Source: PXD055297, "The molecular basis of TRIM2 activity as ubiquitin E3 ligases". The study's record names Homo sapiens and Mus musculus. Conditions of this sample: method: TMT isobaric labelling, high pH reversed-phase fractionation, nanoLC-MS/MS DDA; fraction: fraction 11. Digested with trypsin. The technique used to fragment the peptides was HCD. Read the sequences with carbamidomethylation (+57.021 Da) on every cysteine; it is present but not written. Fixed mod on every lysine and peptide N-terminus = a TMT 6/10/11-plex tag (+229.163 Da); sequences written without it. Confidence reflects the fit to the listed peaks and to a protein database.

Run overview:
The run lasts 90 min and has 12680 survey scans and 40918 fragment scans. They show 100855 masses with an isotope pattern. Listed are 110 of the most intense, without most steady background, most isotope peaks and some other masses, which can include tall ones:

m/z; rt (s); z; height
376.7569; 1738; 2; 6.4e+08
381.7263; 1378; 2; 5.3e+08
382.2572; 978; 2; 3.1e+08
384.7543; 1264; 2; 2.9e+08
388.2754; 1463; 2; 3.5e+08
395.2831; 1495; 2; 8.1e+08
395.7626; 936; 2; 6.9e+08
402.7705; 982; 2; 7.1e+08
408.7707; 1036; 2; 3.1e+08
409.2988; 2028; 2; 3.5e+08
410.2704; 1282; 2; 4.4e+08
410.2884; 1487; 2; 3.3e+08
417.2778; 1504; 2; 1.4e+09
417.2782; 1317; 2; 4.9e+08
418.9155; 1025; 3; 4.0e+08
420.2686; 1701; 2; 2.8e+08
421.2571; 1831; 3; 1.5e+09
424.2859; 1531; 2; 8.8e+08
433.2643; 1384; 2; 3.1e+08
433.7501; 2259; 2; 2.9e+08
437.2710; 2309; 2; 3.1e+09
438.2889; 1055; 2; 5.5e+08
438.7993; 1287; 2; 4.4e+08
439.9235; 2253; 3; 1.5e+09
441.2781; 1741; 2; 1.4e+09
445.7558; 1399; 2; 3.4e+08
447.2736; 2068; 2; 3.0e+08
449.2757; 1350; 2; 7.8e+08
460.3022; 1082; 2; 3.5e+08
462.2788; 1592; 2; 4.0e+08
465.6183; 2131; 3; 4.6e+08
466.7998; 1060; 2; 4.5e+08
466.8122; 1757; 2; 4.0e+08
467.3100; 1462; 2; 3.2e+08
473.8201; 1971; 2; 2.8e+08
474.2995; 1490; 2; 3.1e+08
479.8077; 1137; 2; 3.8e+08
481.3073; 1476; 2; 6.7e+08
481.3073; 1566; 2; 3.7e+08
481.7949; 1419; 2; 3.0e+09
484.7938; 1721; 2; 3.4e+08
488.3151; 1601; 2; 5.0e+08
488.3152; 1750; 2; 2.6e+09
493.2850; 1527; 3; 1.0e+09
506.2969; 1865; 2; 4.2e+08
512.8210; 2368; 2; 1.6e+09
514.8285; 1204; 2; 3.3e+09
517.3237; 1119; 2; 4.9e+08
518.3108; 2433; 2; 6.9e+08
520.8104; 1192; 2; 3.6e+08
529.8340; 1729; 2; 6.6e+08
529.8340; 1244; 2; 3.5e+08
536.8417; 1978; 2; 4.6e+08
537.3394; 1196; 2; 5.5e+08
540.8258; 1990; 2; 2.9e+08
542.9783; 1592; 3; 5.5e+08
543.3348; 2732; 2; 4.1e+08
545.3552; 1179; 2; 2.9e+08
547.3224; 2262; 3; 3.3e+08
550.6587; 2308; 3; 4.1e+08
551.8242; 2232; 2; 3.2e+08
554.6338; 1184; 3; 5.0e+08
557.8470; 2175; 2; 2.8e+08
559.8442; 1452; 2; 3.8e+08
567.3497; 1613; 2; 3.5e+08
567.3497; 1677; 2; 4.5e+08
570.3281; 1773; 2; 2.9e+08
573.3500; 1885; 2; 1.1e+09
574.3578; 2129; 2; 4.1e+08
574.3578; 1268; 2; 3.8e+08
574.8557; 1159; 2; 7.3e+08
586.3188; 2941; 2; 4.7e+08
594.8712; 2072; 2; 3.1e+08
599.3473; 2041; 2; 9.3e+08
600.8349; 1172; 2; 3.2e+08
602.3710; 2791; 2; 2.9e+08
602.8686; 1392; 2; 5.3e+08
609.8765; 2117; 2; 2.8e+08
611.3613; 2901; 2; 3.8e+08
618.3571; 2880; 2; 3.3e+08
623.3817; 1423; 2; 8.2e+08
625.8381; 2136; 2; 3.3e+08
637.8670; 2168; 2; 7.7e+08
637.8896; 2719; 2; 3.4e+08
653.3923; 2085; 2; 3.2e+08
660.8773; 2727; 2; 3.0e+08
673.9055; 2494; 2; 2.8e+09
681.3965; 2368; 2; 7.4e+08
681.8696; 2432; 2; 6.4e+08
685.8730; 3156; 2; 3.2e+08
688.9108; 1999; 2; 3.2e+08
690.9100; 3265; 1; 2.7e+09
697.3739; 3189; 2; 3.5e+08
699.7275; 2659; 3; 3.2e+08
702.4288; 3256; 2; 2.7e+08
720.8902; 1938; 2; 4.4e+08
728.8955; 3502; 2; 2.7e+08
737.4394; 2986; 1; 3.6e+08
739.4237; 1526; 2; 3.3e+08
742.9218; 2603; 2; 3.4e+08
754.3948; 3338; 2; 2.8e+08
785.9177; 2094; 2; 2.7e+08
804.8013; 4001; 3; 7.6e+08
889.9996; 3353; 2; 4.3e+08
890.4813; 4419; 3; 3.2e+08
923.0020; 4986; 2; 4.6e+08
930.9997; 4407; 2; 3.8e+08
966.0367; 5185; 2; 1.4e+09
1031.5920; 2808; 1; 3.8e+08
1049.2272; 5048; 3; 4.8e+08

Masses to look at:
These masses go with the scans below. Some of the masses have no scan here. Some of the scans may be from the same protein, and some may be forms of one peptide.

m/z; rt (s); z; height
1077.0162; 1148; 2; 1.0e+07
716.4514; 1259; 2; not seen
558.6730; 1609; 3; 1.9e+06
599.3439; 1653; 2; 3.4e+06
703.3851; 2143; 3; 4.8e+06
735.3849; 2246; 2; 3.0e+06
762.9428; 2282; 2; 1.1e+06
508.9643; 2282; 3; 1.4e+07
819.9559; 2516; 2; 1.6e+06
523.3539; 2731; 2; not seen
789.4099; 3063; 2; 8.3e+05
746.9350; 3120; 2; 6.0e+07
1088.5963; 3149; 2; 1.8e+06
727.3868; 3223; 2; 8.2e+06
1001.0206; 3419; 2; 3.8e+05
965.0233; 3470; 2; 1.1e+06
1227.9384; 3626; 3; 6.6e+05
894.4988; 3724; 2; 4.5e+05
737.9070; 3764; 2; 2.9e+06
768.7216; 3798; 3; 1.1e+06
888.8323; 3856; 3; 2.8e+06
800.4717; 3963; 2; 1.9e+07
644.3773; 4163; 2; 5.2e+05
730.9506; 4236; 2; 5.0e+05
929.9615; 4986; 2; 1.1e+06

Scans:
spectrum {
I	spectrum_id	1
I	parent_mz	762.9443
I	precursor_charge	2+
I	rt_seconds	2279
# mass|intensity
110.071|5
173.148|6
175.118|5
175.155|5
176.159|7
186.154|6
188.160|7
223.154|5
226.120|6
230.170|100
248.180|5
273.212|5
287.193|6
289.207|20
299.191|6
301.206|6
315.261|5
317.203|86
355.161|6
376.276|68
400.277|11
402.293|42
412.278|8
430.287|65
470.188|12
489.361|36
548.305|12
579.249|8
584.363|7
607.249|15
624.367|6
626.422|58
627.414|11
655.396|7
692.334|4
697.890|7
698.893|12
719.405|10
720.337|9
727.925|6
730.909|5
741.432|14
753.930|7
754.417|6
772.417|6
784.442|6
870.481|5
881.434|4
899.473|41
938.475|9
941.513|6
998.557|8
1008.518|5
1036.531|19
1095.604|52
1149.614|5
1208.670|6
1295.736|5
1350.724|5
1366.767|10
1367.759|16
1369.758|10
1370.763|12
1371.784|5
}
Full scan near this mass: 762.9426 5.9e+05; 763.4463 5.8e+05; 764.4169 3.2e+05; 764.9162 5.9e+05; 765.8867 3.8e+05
Shortlist: {"SLPGAEDHIK": "99%"}
Protein: Cartilage-associated protein (Crtap, Q9CYD3)
Marked peaks: y1 376.276, y2 489.361, y3 626.422, y5 870.481, y7 998.557, y8 1095.604, y8^2 548.305, b1 317.203, b2 430.287, b4 584.363, b5 655.396, b6 784.442, b7 899.473, b8 1036.531, b9 1149.614, b2-H2O 412.278, a1 289.207, a2 402.293, internal PGA 226.120, internal PGAE 355.161, internal PGAED 470.188, internal PGAEDH 607.249, H immonium 110.071, cleaved tag 230.170

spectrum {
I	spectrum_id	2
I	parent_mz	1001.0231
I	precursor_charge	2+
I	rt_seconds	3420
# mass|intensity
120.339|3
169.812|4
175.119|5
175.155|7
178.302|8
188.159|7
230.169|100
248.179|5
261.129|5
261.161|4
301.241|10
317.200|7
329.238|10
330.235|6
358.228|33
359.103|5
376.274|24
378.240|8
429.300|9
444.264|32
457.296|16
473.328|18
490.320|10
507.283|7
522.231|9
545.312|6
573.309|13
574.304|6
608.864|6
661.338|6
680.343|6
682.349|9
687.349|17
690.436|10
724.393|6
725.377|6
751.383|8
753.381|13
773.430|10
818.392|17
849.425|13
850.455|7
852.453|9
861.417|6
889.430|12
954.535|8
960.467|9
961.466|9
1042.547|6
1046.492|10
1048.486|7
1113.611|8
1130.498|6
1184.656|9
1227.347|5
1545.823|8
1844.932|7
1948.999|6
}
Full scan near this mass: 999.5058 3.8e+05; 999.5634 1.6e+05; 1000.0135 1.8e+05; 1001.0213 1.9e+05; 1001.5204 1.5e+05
Shortlist: {"VDENMAASTYSLNK": "99%"}
Protein: Protein TANC2 (Tanc2, A2A690)
Marked peaks: y1 376.274, y2 490.320, y4 690.436, y6 954.535, b1 329.238, b2 444.264, b3 573.309, b4 687.349, b5 818.392, b6 889.430, b7 960.467, a1 301.241, a3 545.312, cleaved tag 230.169, b7 isotope 961.466

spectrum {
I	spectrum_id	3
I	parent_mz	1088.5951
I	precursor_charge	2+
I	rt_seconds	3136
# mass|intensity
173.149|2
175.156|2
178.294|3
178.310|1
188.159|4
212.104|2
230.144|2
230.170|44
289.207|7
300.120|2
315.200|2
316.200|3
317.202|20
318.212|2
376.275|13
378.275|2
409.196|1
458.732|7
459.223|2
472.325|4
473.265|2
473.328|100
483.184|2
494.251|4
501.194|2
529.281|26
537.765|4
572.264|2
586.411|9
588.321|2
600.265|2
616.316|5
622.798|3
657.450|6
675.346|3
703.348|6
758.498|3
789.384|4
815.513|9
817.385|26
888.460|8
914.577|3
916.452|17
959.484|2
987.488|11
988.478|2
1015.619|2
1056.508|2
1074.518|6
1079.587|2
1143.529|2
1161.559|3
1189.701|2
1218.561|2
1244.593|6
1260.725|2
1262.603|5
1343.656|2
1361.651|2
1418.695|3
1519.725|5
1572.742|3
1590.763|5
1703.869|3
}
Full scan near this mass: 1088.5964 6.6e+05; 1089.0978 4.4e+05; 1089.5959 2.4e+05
Shortlist: {"SPDSSNVASSTVGTALPK": "99%"}
Protein: HECT domain E3 ubiquitin protein ligase 4 (Hectd4, E9Q2E4)
Marked peaks: y1 376.275, y2 473.328, y3 586.411, y4 657.450, y5 758.498, y6 815.513, y7 914.577, y8 1015.619, y10 1189.701, y11 1260.725, b1 317.202, b3 529.281, b4 616.316, b5 703.348, b6 817.385, b7 916.452, b8 987.488, b9 1074.518, b10 1161.559, b11 1262.603, b12 1361.651, b13 1418.695, b14 1519.725, b15 1590.763, b16 1703.869, b9-H2O 1056.508, b10-H2O 1143.529, b11-H2O 1244.593, b12-H2O 1343.656, b15-H2O 1572.742, a1 289.207, a4 588.321, a5 675.346, a7 888.460, p-H2O^2 1079.587, internal PDS 300.120, internal PDSSN 501.194, internal PDSSNV 600.265, cleaved tag 230.170

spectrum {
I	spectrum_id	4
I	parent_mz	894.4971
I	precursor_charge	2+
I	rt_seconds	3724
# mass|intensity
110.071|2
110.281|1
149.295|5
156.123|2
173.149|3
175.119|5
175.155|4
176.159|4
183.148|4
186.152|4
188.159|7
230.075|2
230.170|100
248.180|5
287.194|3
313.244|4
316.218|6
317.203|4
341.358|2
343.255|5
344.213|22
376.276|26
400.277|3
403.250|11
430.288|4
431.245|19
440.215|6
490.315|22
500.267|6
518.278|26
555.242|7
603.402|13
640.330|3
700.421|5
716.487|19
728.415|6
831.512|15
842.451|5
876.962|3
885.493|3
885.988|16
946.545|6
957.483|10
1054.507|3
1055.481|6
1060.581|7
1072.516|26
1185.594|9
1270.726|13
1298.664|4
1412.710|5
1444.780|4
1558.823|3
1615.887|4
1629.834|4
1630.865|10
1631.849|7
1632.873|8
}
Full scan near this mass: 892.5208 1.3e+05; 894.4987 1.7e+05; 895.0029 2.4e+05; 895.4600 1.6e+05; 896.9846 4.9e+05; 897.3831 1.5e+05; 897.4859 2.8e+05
Shortlist: {"NSSPLNDDLLNK": "99%"}
Protein: Dual specificity protein kinase TTK (Ttk, P35761)
Marked peaks: y1 376.276, y2 490.315, y3 603.402, y4 716.487, y5 831.512, y6 946.545, y7 1060.581, y9 1270.726, y11 1444.780, b1 344.213, b2 431.245, b3 518.278, b5 728.415, b6 842.451, b7 957.483, b8 1072.516, b9 1185.594, b10 1298.664, b11 1412.710, b3-H2O 500.267, b8-H2O 1054.507, b8-NH3 1055.481, a1 316.218, a2 403.250, a5 700.421, p-H2O^2 885.493, p-NH3^2 885.988, internal PLND 440.215, internal PLNDD 555.242, cleaved tag 230.170

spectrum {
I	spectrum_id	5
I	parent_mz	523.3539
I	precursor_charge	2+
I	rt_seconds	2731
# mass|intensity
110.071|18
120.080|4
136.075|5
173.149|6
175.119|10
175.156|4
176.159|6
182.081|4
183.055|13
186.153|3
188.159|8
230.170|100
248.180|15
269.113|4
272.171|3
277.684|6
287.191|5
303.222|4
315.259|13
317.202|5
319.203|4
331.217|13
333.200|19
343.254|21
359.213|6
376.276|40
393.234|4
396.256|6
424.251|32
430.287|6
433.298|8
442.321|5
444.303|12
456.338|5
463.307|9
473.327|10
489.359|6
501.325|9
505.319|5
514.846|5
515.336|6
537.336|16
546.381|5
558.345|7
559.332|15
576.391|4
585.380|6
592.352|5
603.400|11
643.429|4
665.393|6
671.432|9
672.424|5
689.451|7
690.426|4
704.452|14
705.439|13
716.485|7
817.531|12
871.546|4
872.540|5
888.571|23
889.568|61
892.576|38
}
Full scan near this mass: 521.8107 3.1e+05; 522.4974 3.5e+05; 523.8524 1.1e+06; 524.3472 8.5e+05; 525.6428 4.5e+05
Shortlist: no peptide assigned

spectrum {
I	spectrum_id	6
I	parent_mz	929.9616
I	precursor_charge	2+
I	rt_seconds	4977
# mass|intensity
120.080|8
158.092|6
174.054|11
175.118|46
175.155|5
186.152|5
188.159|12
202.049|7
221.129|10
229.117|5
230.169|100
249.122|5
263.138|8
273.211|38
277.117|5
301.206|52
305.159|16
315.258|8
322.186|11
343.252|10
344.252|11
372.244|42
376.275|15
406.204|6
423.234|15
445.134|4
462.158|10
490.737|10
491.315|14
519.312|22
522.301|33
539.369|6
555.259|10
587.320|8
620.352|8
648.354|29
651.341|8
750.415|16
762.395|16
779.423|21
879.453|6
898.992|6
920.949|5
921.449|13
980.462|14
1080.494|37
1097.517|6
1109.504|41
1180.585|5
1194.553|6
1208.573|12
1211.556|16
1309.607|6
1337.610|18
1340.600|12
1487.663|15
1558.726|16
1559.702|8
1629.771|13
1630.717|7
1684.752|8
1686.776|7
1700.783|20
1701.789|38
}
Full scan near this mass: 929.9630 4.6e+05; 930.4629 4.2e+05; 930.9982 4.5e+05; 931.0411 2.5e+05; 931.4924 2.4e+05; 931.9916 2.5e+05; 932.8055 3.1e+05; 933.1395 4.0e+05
Shortlist: {"AAFENW(diox)EVEVTFR": "90%"}
Protein: Protein ERGIC-53 (Lman1, Q9D0F3)
Marked peaks: y1 175.118, y2 322.186, y3 423.234, y4 522.301, y5 651.341, y6 750.415, y7 879.453, y8 1097.517, y9 1211.556, y10 1340.600, y11 1487.663, y12 1558.726, b1 301.206, b2 372.244, b3 519.312, b4 648.354, b5 762.395, b6 980.462, b7 1109.504, b8 1208.573, b9 1337.610, y1-NH3 158.092, y2-NH3 305.159, y3-NH3 406.204, y8-NH3 1080.494, y9-NH3 1194.553, a1 273.211, a2 344.252, a3 491.315, a8 1180.585, p-H2O^2 920.949, p-NH3^2 921.449, internal TF-CO 221.129, internal EV 229.117, internal TF 249.122, internal FE 277.117, internal ENW(diox) 462.158, F immonium 120.080, cleaved tag 230.169

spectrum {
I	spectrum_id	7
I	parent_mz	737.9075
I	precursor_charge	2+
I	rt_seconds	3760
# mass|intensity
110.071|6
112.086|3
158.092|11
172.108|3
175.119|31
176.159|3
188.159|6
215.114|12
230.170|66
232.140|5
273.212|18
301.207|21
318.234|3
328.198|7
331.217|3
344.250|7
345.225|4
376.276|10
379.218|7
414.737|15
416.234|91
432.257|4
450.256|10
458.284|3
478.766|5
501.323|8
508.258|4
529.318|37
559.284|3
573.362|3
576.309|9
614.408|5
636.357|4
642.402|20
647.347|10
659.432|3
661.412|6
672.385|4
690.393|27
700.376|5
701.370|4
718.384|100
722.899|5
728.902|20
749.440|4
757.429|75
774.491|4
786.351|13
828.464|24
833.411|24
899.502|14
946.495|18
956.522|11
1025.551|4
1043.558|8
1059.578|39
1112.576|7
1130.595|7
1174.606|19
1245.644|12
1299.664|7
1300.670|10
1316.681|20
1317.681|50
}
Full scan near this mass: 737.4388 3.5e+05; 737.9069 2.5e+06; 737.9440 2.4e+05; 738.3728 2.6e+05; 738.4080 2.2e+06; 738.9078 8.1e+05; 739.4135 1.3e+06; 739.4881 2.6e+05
Shortlist: {"ADLIDAAGSSLGR": "99%"}
Protein: HECT domain E3 ubiquitin protein ligase 4 (Hectd4, E9Q2E4)
Marked peaks: y1 175.119, y2 232.140, y3 345.225, y4 432.257, y6 576.309, y7 647.347, y8 718.384, y9 833.411, y10 946.495, y11 1059.578, y12 1174.606, b1 301.207, b2 416.234, b3 529.318, b4 642.402, b5 757.429, b6 828.464, b7 899.502, b8 956.522, b9 1043.558, b10 1130.595, y1-NH3 158.092, y2-NH3 215.114, y3-NH3 328.198, y6-NH3 559.284, y8-H2O 700.376, b9-H2O 1025.551, b10-H2O 1112.576, a1 273.212, a3 501.323, a4 614.408, p-H2O^2 728.902, R-NH3 immonium 112.086, cleaved tag 230.170

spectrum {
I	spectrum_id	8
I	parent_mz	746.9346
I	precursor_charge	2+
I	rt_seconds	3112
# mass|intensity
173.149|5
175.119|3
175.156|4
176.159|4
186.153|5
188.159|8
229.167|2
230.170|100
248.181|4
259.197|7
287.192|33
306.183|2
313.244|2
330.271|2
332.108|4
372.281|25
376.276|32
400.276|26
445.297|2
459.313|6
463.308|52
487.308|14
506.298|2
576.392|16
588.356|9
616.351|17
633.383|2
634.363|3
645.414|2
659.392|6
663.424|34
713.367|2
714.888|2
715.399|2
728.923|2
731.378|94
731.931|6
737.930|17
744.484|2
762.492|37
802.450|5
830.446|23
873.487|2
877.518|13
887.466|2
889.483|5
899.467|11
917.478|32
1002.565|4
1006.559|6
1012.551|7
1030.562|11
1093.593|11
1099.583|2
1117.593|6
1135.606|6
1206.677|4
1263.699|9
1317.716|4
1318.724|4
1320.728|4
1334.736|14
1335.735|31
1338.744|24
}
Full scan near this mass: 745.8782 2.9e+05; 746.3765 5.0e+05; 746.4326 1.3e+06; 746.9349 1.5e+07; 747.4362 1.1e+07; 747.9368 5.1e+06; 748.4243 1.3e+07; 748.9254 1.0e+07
Shortlist: {"GLSEDVSISK": "99%"}
Protein: 116 kDa U5 small nuclear ribonucleoprotein component (Eftud2, O08810)
Marked peaks: y1 376.276, y2 463.308, y3 576.392, y4 663.424, y5 762.492, y6 877.518, y7 1006.559, y8 1093.593, y9 1206.677, b1 287.192, b2 400.276, b3 487.308, b4 616.351, b5 731.378, b6 830.446, b7 917.478, b8 1030.562, b9 1117.593, y2-H2O 445.297, y4-H2O 645.414, y5-H2O 744.484, b5-H2O 713.367, b7-H2O 899.467, b8-H2O 1012.551, b9-H2O 1099.583, a1 259.197, a2 372.281, a3 459.313, a4 588.356, a6 802.450, a7 889.483, a8 1002.565, p-H2O^2 737.930, internal SED 332.108, cleaved tag 230.170

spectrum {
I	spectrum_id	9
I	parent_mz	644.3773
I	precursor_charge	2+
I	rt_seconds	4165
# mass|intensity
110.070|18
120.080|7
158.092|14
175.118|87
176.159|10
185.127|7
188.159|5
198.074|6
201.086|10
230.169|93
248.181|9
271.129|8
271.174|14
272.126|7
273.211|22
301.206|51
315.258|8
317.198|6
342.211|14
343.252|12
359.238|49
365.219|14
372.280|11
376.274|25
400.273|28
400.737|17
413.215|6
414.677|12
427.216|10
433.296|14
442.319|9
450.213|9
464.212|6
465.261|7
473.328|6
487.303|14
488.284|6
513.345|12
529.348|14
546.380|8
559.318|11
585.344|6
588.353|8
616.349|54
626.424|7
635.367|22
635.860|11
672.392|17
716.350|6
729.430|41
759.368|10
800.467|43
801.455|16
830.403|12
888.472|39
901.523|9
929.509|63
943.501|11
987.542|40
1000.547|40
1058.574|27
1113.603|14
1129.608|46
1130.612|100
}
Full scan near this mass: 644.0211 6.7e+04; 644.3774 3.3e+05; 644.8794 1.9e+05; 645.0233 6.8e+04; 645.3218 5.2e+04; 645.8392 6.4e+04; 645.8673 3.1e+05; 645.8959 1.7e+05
Shortlist: {"AVSELAEALR": "99%"}
Protein: Disks large homolog 5 (Dlg5, E9Q9R9)
Marked peaks: y1 175.118, y3 359.238, y4 488.284, y5 559.318, y8 888.472, y9 987.542, b1 301.206, b2 400.273, b3 487.303, b4 616.349, b5 729.430, b6 800.467, b7 929.509, b8 1000.547, y1-NH3 158.092, y2-NH3 271.174, y3-NH3 342.211, a1 273.211, a2 372.280, a4 588.353, p-H2O^2 635.367, p-NH3^2 635.860, internal LA 185.127, internal AE 201.086, cleaved tag 230.169

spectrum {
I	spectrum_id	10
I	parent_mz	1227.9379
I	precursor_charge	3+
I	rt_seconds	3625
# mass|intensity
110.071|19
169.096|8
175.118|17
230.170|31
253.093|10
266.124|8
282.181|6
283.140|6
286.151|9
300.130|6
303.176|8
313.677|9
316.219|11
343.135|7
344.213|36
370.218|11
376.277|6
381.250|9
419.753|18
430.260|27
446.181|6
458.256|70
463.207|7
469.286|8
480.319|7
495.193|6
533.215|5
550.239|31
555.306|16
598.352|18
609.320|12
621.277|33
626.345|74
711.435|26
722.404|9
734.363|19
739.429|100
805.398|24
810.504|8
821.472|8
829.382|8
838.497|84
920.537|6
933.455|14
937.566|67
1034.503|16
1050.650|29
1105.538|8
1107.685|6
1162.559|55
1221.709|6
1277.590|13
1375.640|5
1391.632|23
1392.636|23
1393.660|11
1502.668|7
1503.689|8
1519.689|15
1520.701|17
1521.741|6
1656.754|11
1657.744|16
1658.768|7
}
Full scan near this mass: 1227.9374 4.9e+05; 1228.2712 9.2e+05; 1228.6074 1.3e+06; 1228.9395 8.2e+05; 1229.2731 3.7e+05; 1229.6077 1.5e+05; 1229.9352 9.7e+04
Shortlist: {"NNPAIVVIGNNGQINYDHQNDGATQALASCQR": "99%"}
Protein: Protein ERGIC-53 (Lman1, Q9D0F3)
Marked peaks: y1 175.118, y2 303.176, y3 463.207, y4 550.239, y5 621.277, y6 734.363, y7 805.398, y8 933.455, y9 1034.503, y10 1105.538, y11 1162.559, y12 1277.590, y13 1391.632, y14 1519.689, y15 1656.754, b1 344.213, b2 458.256, b3 555.306, b4 626.345, b5 739.429, b6 838.497, b7 937.566, b8 1050.650, b10 1221.709, y2-NH3 286.151, y3-NH3 446.181, y4-NH3 533.215, y14-NH3 1502.668, b4-NH3 609.320, b5-NH3 722.404, b6-NH3 821.472, b7-NH3 920.537, a1 316.219, a2 430.260, a4 598.352, a5 711.435, a6 810.504, internal PA 169.096, internal DH 253.093, internal HQ 266.124, internal PAI 282.181, internal NPA 283.140, internal NGQ 300.130, internal GNNG 343.135, internal PAIV 381.250, internal PAIVV 480.319, internal DHQN 495.193, H immonium 110.071, cleaved tag 230.170, y13 isotope 1392.636, y14 isotope 1520.701, y15 isotope 1657.744

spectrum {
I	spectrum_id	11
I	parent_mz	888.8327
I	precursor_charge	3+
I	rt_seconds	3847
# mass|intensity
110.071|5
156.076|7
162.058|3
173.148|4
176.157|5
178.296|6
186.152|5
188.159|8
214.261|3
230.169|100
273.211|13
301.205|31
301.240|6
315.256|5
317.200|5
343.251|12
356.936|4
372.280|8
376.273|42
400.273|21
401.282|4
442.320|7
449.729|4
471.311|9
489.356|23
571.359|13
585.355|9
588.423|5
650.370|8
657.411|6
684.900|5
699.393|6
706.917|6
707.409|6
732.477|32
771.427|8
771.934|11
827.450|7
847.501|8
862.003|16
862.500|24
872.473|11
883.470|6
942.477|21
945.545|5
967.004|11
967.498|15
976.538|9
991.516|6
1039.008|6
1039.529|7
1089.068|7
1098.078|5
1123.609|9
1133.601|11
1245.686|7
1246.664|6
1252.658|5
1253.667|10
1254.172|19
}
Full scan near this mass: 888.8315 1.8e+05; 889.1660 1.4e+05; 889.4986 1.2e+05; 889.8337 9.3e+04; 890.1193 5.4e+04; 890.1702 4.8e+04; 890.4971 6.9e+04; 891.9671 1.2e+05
Shortlist: {"AVANNQDKLEFEDGSVLK": "99%"}
Protein: Ubiquitin carboxyl-terminal hydrolase isozyme L1 (Uchl1, Q9R0P9)
Marked peaks: y1 376.273, y2 489.356, y3 588.423, y5 732.477, y6 847.501, y7 976.538, y8 1123.609, y9 1252.658, y11^2 862.003, b1 301.205, b2 400.273, b3 471.311, b4 585.355, b5 699.393, b6 827.450, b7 942.477, b8^2 650.370, b9^2 706.917, b10^2 771.427, b13^2 967.004, y15-NH3^2 1089.068, a1 273.211, a2 372.280, cleaved tag 230.169, b10^2 isotope 771.934, y11^2 isotope 862.500, b13^2 isotope 967.498

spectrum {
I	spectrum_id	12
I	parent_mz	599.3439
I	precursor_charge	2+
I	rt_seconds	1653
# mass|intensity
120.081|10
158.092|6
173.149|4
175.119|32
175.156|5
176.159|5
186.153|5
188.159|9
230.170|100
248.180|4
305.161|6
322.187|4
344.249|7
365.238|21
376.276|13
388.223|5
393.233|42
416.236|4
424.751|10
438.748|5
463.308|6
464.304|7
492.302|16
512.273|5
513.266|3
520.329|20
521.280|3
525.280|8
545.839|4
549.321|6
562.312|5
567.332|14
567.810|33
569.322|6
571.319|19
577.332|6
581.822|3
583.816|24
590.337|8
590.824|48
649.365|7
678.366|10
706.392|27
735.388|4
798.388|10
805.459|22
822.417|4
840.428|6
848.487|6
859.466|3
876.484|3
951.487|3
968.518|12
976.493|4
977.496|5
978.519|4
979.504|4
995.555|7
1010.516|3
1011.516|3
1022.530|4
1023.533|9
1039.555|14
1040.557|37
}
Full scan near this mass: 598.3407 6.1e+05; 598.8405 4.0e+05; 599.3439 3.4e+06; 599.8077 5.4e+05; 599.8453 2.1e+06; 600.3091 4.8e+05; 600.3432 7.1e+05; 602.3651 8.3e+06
Shortlist: {"YVGEGSK": "90%"}
Protein: Protein TANC2 (Tanc2, A2A690)
Marked peaks: y1 376.276, y2 463.308, y3 520.329, y4 649.365, y5 706.392, y6 805.459, b1 393.233, b2 492.302, b3 549.321, b4 678.366, b5 735.388, b6 822.417, a1 365.238, a2 464.304, p-H2O^2 590.337, cleaved tag 230.170

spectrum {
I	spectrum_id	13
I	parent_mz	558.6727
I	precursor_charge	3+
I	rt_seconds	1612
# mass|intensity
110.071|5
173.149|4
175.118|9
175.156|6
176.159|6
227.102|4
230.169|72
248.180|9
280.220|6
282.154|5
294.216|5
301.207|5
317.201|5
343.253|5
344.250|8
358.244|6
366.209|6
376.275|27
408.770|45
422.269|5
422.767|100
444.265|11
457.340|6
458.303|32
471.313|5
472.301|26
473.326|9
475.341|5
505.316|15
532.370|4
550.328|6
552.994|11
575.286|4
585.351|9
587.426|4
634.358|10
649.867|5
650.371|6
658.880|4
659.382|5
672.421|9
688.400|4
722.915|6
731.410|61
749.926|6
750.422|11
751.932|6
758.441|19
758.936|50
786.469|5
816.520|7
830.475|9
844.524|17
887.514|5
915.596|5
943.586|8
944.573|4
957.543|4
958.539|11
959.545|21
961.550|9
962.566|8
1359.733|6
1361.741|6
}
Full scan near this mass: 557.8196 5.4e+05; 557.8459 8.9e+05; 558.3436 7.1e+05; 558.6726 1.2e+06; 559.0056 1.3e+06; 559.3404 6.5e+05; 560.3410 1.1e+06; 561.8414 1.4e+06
Shortlist: {"KQEVPEEK": "99%"}
Protein: HECT domain E3 ubiquitin protein ligase 4 (Hectd4, E9Q2E4)
Marked peaks: y1 376.275, y2 505.316, y3 634.358, y4 731.410, y4^2 366.209, y5 830.475, b1 587.426, b1^2 294.216, b2^2 358.244, b3 844.524, b3^2 422.767, b4 943.586, b4^2 472.301, b6^2 585.351, b7^2 649.867, a4 915.596, p-NH3^3 552.994, cleaved tag 230.169, b7^2 isotope 650.371

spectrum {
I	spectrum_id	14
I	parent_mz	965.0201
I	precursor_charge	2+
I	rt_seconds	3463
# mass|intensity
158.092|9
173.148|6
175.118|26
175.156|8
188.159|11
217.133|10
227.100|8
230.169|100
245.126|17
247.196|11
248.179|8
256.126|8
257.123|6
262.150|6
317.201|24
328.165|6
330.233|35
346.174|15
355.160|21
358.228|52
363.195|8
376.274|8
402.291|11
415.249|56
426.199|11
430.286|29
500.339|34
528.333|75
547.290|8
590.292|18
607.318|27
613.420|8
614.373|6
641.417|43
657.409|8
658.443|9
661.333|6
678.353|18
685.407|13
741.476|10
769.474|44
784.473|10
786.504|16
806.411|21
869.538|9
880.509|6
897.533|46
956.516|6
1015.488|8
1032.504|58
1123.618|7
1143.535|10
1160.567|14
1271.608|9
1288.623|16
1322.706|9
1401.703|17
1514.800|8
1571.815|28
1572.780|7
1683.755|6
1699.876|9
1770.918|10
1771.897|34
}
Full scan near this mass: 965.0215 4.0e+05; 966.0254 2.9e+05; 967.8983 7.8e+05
Shortlist: {"QGLLQQPEQAPFTSR": "99%"}
Protein: HECT domain E3 ubiquitin protein ligase 4 (Hectd4, E9Q2E4)
Marked peaks: y1 175.118, y2 262.150, y3 363.195, y5 607.318, y6 678.353, y7 806.411, y9 1032.504, y10 1160.567, y11 1288.623, y12 1401.703, y13 1514.800, y14 1571.815, b1 358.228, b2 415.249, b3 528.333, b4 641.417, b5 769.474, b6 897.533, b8 1123.618, y1-NH3 158.092, y2-NH3 245.126, y3-NH3 346.174, y5-NH3 590.292, y6-NH3 661.333, y9-NH3 1015.488, y10-NH3 1143.535, y11-NH3 1271.608, b6-NH3 880.509, a1 330.233, a3 500.339, a4 613.420, a5 741.476, a6 869.538, internal PE 227.100, internal QQ 257.123, internal QPE 355.160, internal PEQA 426.199, cleaved tag 230.169

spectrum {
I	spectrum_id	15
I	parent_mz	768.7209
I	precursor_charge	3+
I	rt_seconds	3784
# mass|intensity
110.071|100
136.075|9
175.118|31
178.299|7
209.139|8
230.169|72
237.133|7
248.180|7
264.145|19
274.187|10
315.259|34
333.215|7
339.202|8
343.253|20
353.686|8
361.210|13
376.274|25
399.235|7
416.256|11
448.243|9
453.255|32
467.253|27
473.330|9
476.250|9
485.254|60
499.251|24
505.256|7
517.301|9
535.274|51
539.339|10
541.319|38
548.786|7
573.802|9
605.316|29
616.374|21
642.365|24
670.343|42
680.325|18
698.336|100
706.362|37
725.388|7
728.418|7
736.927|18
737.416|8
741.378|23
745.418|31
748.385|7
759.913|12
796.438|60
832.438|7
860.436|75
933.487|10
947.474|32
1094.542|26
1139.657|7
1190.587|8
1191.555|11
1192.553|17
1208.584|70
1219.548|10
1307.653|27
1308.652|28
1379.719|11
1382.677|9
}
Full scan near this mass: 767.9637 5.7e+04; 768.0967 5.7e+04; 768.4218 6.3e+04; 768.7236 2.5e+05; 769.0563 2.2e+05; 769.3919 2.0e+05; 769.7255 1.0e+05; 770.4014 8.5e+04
Shortlist: {"IM(ox)DTPGHVNFSDEVTAGLR": "99%"}
Protein: 116 kDa U5 small nuclear ribonucleoprotein component (Eftud2, O08810)
Marked peaks: y1 175.118, y4 416.256, y6 616.374, y7 745.418, y9 947.474, y10 1094.542, y11 1208.584, y12 1307.653, b1 343.253, b3 605.316, b4 706.362, b6 860.436, b7^2 499.251, b8^2 548.786, y4-NH3 399.235, y11-NH3 1191.555, b3-CH4SO 541.319, b4-CH4SO 642.365, b6-CH4SO 796.438, a1 315.259, a6 832.438, internal HV-CO 209.139, internal HV 237.133, H immonium 110.071, cleaved tag 230.169, y12 isotope 1308.652

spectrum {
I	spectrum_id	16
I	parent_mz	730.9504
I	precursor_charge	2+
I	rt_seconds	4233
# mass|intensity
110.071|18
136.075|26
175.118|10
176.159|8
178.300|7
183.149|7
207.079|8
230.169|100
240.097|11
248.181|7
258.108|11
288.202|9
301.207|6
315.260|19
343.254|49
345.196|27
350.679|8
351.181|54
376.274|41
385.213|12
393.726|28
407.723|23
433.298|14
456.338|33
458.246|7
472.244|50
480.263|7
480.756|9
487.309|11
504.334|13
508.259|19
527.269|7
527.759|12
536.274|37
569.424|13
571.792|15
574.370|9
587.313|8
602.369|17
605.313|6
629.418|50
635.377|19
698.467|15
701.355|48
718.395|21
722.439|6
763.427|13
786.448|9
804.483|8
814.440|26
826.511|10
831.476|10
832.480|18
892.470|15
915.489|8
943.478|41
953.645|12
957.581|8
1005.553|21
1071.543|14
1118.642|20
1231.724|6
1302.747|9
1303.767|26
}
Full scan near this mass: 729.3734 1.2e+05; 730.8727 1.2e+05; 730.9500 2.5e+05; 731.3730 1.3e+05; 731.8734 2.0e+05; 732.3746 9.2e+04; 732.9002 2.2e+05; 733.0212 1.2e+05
Shortlist: {"LILEQMQK": "99%"}
Protein: Stress-induced-phosphoprotein 1 (Stip1, Q60864)
Marked peaks: y1 376.274, y2 504.334, y3 635.377, y4 763.427, y5 892.470, y6 1005.553, y7 1118.642, b1 343.254, b2 456.338, b3 569.424, b4 698.467, b5 826.511, b6 957.581, y2-NH3 487.309, a1 315.260, p-NH3^2 722.439, cleaved tag 230.169

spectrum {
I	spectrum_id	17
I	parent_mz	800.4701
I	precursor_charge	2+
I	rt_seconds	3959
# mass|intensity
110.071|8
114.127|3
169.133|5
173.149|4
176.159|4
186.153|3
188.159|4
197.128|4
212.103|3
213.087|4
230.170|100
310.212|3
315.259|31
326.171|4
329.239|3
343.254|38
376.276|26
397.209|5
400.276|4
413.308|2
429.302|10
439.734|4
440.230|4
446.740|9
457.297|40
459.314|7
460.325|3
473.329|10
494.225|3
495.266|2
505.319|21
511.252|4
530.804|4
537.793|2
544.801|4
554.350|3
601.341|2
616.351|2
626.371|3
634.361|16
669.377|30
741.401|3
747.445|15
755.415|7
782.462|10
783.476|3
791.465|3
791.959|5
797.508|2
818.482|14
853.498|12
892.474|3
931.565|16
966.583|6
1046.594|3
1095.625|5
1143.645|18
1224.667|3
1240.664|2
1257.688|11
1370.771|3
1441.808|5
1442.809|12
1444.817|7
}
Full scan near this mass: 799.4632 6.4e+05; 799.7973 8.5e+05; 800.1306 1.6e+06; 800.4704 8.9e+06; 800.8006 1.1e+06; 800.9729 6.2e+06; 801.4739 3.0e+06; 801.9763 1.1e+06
Shortlist: {"INPDLALEEK": "99%"}
Protein: Stress-induced-phosphoprotein 1 (Stip1, Q60864)
Marked peaks: y1 376.276, y2 505.319, y3 634.361, y4 747.445, y5 818.482, y6 931.565, y7 1046.594, y8 1143.645, y9 1257.688, b1 343.254, b2 457.297, b3 554.350, b4 669.377, b5 782.462, b6 853.498, b7 966.583, b8 1095.625, b9 1224.667, y3-H2O 616.351, y9-NH3 1240.664, a1 315.259, a2 429.302, p-H2O^2 791.465, p-NH3^2 791.959, internal NP 212.103, internal PD 213.087, internal PDL 326.171, internal PDLA 397.209, cleaved tag 230.170

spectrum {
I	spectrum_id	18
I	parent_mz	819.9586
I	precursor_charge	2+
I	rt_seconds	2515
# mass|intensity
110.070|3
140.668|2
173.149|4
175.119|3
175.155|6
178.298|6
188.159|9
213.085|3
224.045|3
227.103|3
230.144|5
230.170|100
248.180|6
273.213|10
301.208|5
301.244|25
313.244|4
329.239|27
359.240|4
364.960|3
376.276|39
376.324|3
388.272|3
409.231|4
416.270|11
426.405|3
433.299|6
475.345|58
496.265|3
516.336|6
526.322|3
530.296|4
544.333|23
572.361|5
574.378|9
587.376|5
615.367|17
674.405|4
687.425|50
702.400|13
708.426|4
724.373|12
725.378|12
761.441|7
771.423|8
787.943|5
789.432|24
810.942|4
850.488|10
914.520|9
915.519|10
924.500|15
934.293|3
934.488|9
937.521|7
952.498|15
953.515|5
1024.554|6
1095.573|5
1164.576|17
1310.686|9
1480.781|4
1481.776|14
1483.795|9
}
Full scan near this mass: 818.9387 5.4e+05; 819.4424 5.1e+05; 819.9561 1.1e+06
Shortlist: {"VSQASSYPDVK": "99%"}
Protein: Protein TANC2 (Tanc2, A2A690)
Marked peaks: y1 376.276, y2 475.345, y4 687.425, y5 850.488, y6 937.521, y7 1024.554, y10 1310.686, b1 329.239, b2 416.270, b3 544.333, b4 615.367, b5 702.400, b6 789.432, b7 952.498, b9 1164.576, y3-H2O 572.361, b3-H2O 526.322, b6-H2O 771.423, b7-H2O 934.488, a1 301.244, a3 516.336, a4 587.376, a5 674.405, a6 761.441, a7 924.500, internal PD 213.085, cleaved tag 230.170

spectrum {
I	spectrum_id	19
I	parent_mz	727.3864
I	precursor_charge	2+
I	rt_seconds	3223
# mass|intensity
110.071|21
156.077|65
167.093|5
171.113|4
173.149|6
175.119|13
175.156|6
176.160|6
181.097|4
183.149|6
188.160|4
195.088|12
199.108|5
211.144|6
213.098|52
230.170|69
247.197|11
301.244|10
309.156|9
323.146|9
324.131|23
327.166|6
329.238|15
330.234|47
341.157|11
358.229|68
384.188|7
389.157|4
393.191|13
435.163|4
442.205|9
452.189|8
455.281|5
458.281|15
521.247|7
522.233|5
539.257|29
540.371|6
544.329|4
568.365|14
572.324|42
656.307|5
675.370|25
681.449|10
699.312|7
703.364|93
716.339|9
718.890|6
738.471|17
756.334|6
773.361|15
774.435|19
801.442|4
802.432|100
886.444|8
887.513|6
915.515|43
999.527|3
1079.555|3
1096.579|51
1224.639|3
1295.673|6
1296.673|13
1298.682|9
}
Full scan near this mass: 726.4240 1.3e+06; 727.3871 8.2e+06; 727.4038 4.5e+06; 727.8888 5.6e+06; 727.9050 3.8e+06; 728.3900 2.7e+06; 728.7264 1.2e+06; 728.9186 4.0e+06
Shortlist: {"VENMVIPTQGH": "99%"}
Protein: Protein ERGIC-53 (Lman1, Q9D0F3)
Marked peaks: y1 156.077, y2 213.098, y3 341.157, y4 442.205, y5 539.257, b1 329.238, b2 458.281, b3 572.324, b4 703.364, b5 802.432, b6 915.515, y2-H2O 195.088, y3-H2O 323.146, y3-NH3 324.131, y5-H2O 521.247, y5-NH3 522.233, b9-NH3 1224.639, a1 301.244, a3 544.329, a4 675.370, a5 774.435, internal PT-CO 171.113, internal PT-H2O 181.097, internal IP-CO 183.149, internal PT 199.108, internal IP 211.144, internal PTQ-H2O 309.156, internal PTQ 327.166, internal PTQG 384.188, H immonium 110.071, cleaved tag 230.170

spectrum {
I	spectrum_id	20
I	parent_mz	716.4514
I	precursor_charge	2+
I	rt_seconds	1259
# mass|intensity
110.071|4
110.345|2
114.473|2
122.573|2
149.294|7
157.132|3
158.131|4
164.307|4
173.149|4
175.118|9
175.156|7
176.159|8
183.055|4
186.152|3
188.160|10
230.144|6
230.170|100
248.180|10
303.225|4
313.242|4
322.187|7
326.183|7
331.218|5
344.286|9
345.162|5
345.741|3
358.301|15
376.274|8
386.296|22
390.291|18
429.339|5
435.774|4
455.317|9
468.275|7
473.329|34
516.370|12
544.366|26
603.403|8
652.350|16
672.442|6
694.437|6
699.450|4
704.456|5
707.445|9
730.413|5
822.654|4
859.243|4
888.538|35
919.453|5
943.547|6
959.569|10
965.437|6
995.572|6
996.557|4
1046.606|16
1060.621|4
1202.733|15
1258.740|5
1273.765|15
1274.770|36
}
Shortlist: unassigned

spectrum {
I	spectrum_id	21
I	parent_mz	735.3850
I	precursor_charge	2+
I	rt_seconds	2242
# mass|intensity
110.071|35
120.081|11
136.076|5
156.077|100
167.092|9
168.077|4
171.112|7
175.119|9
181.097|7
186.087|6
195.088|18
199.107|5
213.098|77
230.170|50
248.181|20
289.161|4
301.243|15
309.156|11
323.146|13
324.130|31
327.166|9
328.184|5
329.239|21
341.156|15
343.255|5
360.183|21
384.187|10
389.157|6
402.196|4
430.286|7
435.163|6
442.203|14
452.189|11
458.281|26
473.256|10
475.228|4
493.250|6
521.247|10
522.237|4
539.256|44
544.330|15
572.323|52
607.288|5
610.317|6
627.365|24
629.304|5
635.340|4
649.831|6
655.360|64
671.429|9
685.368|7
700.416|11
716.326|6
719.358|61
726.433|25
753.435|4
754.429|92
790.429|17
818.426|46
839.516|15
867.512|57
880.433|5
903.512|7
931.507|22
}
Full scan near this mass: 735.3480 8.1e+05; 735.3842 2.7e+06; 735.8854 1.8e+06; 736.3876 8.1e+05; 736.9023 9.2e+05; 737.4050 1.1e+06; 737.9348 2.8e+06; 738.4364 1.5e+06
Relative to scan 19, the neutral mass is about 16.00 Da heavier. Shared peaks include scan 19's b1, b2, b3, y1, y2, y3, y4 and y5. Shifted by that mass: scan 19's b4 to 719.358, b5 to 818.426, b6 to 931.507.
Shortlist: {"VENM(ox)VIPTQGH": "99%"}
Protein: Protein ERGIC-53 (Lman1, Q9D0F3)
Marked peaks: y1 156.077, y2 213.098, y3 341.156, y4 442.203, y5 539.256, b1 329.239, b2 458.281, b3 572.323, b4 719.358, b5 818.426, b6 931.507, y2-H2O 195.088, y3-H2O 323.146, y3-NH3 324.130, y5-H2O 521.247, y8-H2O 880.433, b4-CH4SO 655.360, b5-CH4SO 754.429, b6-CH4SO 867.512, a1 301.243, a2 430.286, a3 544.330, a5 790.429, a6 903.512, internal PT-CO 171.112, internal PT-H2O 181.097, internal QG 186.087, internal PT 199.107, internal PTQ-H2O 309.156, internal PTQ 327.166, internal PTQG 384.187, H immonium 110.071, cleaved tag 230.170

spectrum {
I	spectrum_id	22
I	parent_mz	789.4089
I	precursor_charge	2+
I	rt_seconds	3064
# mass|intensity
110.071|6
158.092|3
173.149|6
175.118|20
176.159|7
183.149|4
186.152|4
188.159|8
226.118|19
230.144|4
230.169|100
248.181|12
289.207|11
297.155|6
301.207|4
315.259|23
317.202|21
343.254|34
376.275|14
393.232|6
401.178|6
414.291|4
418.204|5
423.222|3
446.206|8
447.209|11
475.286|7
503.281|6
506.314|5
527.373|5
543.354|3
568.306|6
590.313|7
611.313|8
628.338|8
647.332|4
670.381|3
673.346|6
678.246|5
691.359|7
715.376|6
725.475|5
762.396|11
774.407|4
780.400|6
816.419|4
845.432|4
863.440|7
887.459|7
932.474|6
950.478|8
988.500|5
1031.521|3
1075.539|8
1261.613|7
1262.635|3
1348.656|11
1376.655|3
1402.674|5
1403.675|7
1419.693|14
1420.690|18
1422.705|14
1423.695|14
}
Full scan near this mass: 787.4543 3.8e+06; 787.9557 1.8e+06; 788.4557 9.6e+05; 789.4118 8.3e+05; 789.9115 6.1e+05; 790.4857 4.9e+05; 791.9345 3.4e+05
Shortlist: {"SWSTATSPLGGER": "99%"}
Protein: LIM and calponin homology domains-containing protein 1 (Limch1, Q3UH68)
Marked peaks: y1 175.118, y4 418.204, y6 628.338, y7 715.376, y8 816.419, y9 887.459, y10 988.500, y11 1075.539, y12 1261.613, b1 317.202, b2 503.281, b3 590.313, b4 691.359, b5 762.396, b6 863.440, b7 950.478, y1-NH3 158.092, y4-NH3 401.178, y6-NH3 611.313, b4-H2O 673.346, b6-H2O 845.432, b7-H2O 932.474, a1 289.207, a2 475.286, p-H2O^2 780.400, internal WSTA 446.206, cleaved tag 230.169

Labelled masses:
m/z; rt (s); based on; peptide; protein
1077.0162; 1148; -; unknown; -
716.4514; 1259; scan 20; unknown; -
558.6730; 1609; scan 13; KQEVPEEK; Hectd4
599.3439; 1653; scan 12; YVGEGSK; Tanc2
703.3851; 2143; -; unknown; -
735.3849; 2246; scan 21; VENM(ox)VIPTQGH; Lman1
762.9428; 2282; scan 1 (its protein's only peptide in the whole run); SLPGAEDHIK; Crtap (rests on one peptide)
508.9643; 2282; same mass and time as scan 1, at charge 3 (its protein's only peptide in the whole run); SLPGAEDHIK; Crtap (rests on one peptide)
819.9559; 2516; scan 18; VSQASSYPDVK; Tanc2
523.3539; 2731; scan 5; unknown; -
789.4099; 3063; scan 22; SWSTATSPLGGER; Limch1
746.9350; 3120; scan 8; GLSEDVSISK; Eftud2
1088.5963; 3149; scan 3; SPDSSNVASSTVGTALPK; Hectd4
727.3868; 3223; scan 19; VENMVIPTQGH; Lman1
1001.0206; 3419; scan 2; VDENMAASTYSLNK; Tanc2
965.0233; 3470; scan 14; QGLLQQPEQAPFTSR; Hectd4
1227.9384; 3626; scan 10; NNPAIVVIGNNGQINYDHQNDGATQALASCQR; Lman1
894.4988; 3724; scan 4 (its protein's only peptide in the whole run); NSSPLNDDLLNK; Ttk (rests on one peptide)
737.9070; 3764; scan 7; ADLIDAAGSSLGR; Hectd4
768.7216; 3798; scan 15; IM(ox)DTPGHVNFSDEVTAGLR; Eftud2
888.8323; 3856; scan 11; AVANNQDKLEFEDGSVLK; Uchl1
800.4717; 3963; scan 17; INPDLALEEK; Stip1
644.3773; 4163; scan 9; AVSELAEALR; Dlg5
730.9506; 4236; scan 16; LILEQMQK; Stip1
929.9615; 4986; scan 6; AAFENW(diox)EVEVTFR; Lman1

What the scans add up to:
- Scans 2, 12 and 18: 3 peptides of Protein TANC2 (Tanc2, A2A690). These scans cover residues 197-203, 228-241 and 1942-1952 of its 1994 residues.
- Scans 3, 7, 13 and 14: 4 peptides of HECT domain E3 ubiquitin protein ligase 4 (Hectd4, E9Q2E4). These scans cover residues 133-147, 584-596, 2765-2782 and 3822-3829 of its 4418 residues.
- Scans 6, 10, 19 and 21: 3 peptides of Protein ERGIC-53 (Lman1, Q9D0F3). These scans cover residues 107-119, 169-200 and 241-251 of its 517 residues.
- Scans 8 and 15: 2 peptides of 116 kDa U5 small nuclear ribonucleoprotein component (Eftud2, O08810). These scans cover residues 201-219 and 941-950 of its 971 residues.
- Scans 16 and 17: 2 peptides of Stress-induced-phosphoprotein 1 (Stip1, Q60864). These scans cover residues 355-364 and 506-513 of its 543 residues.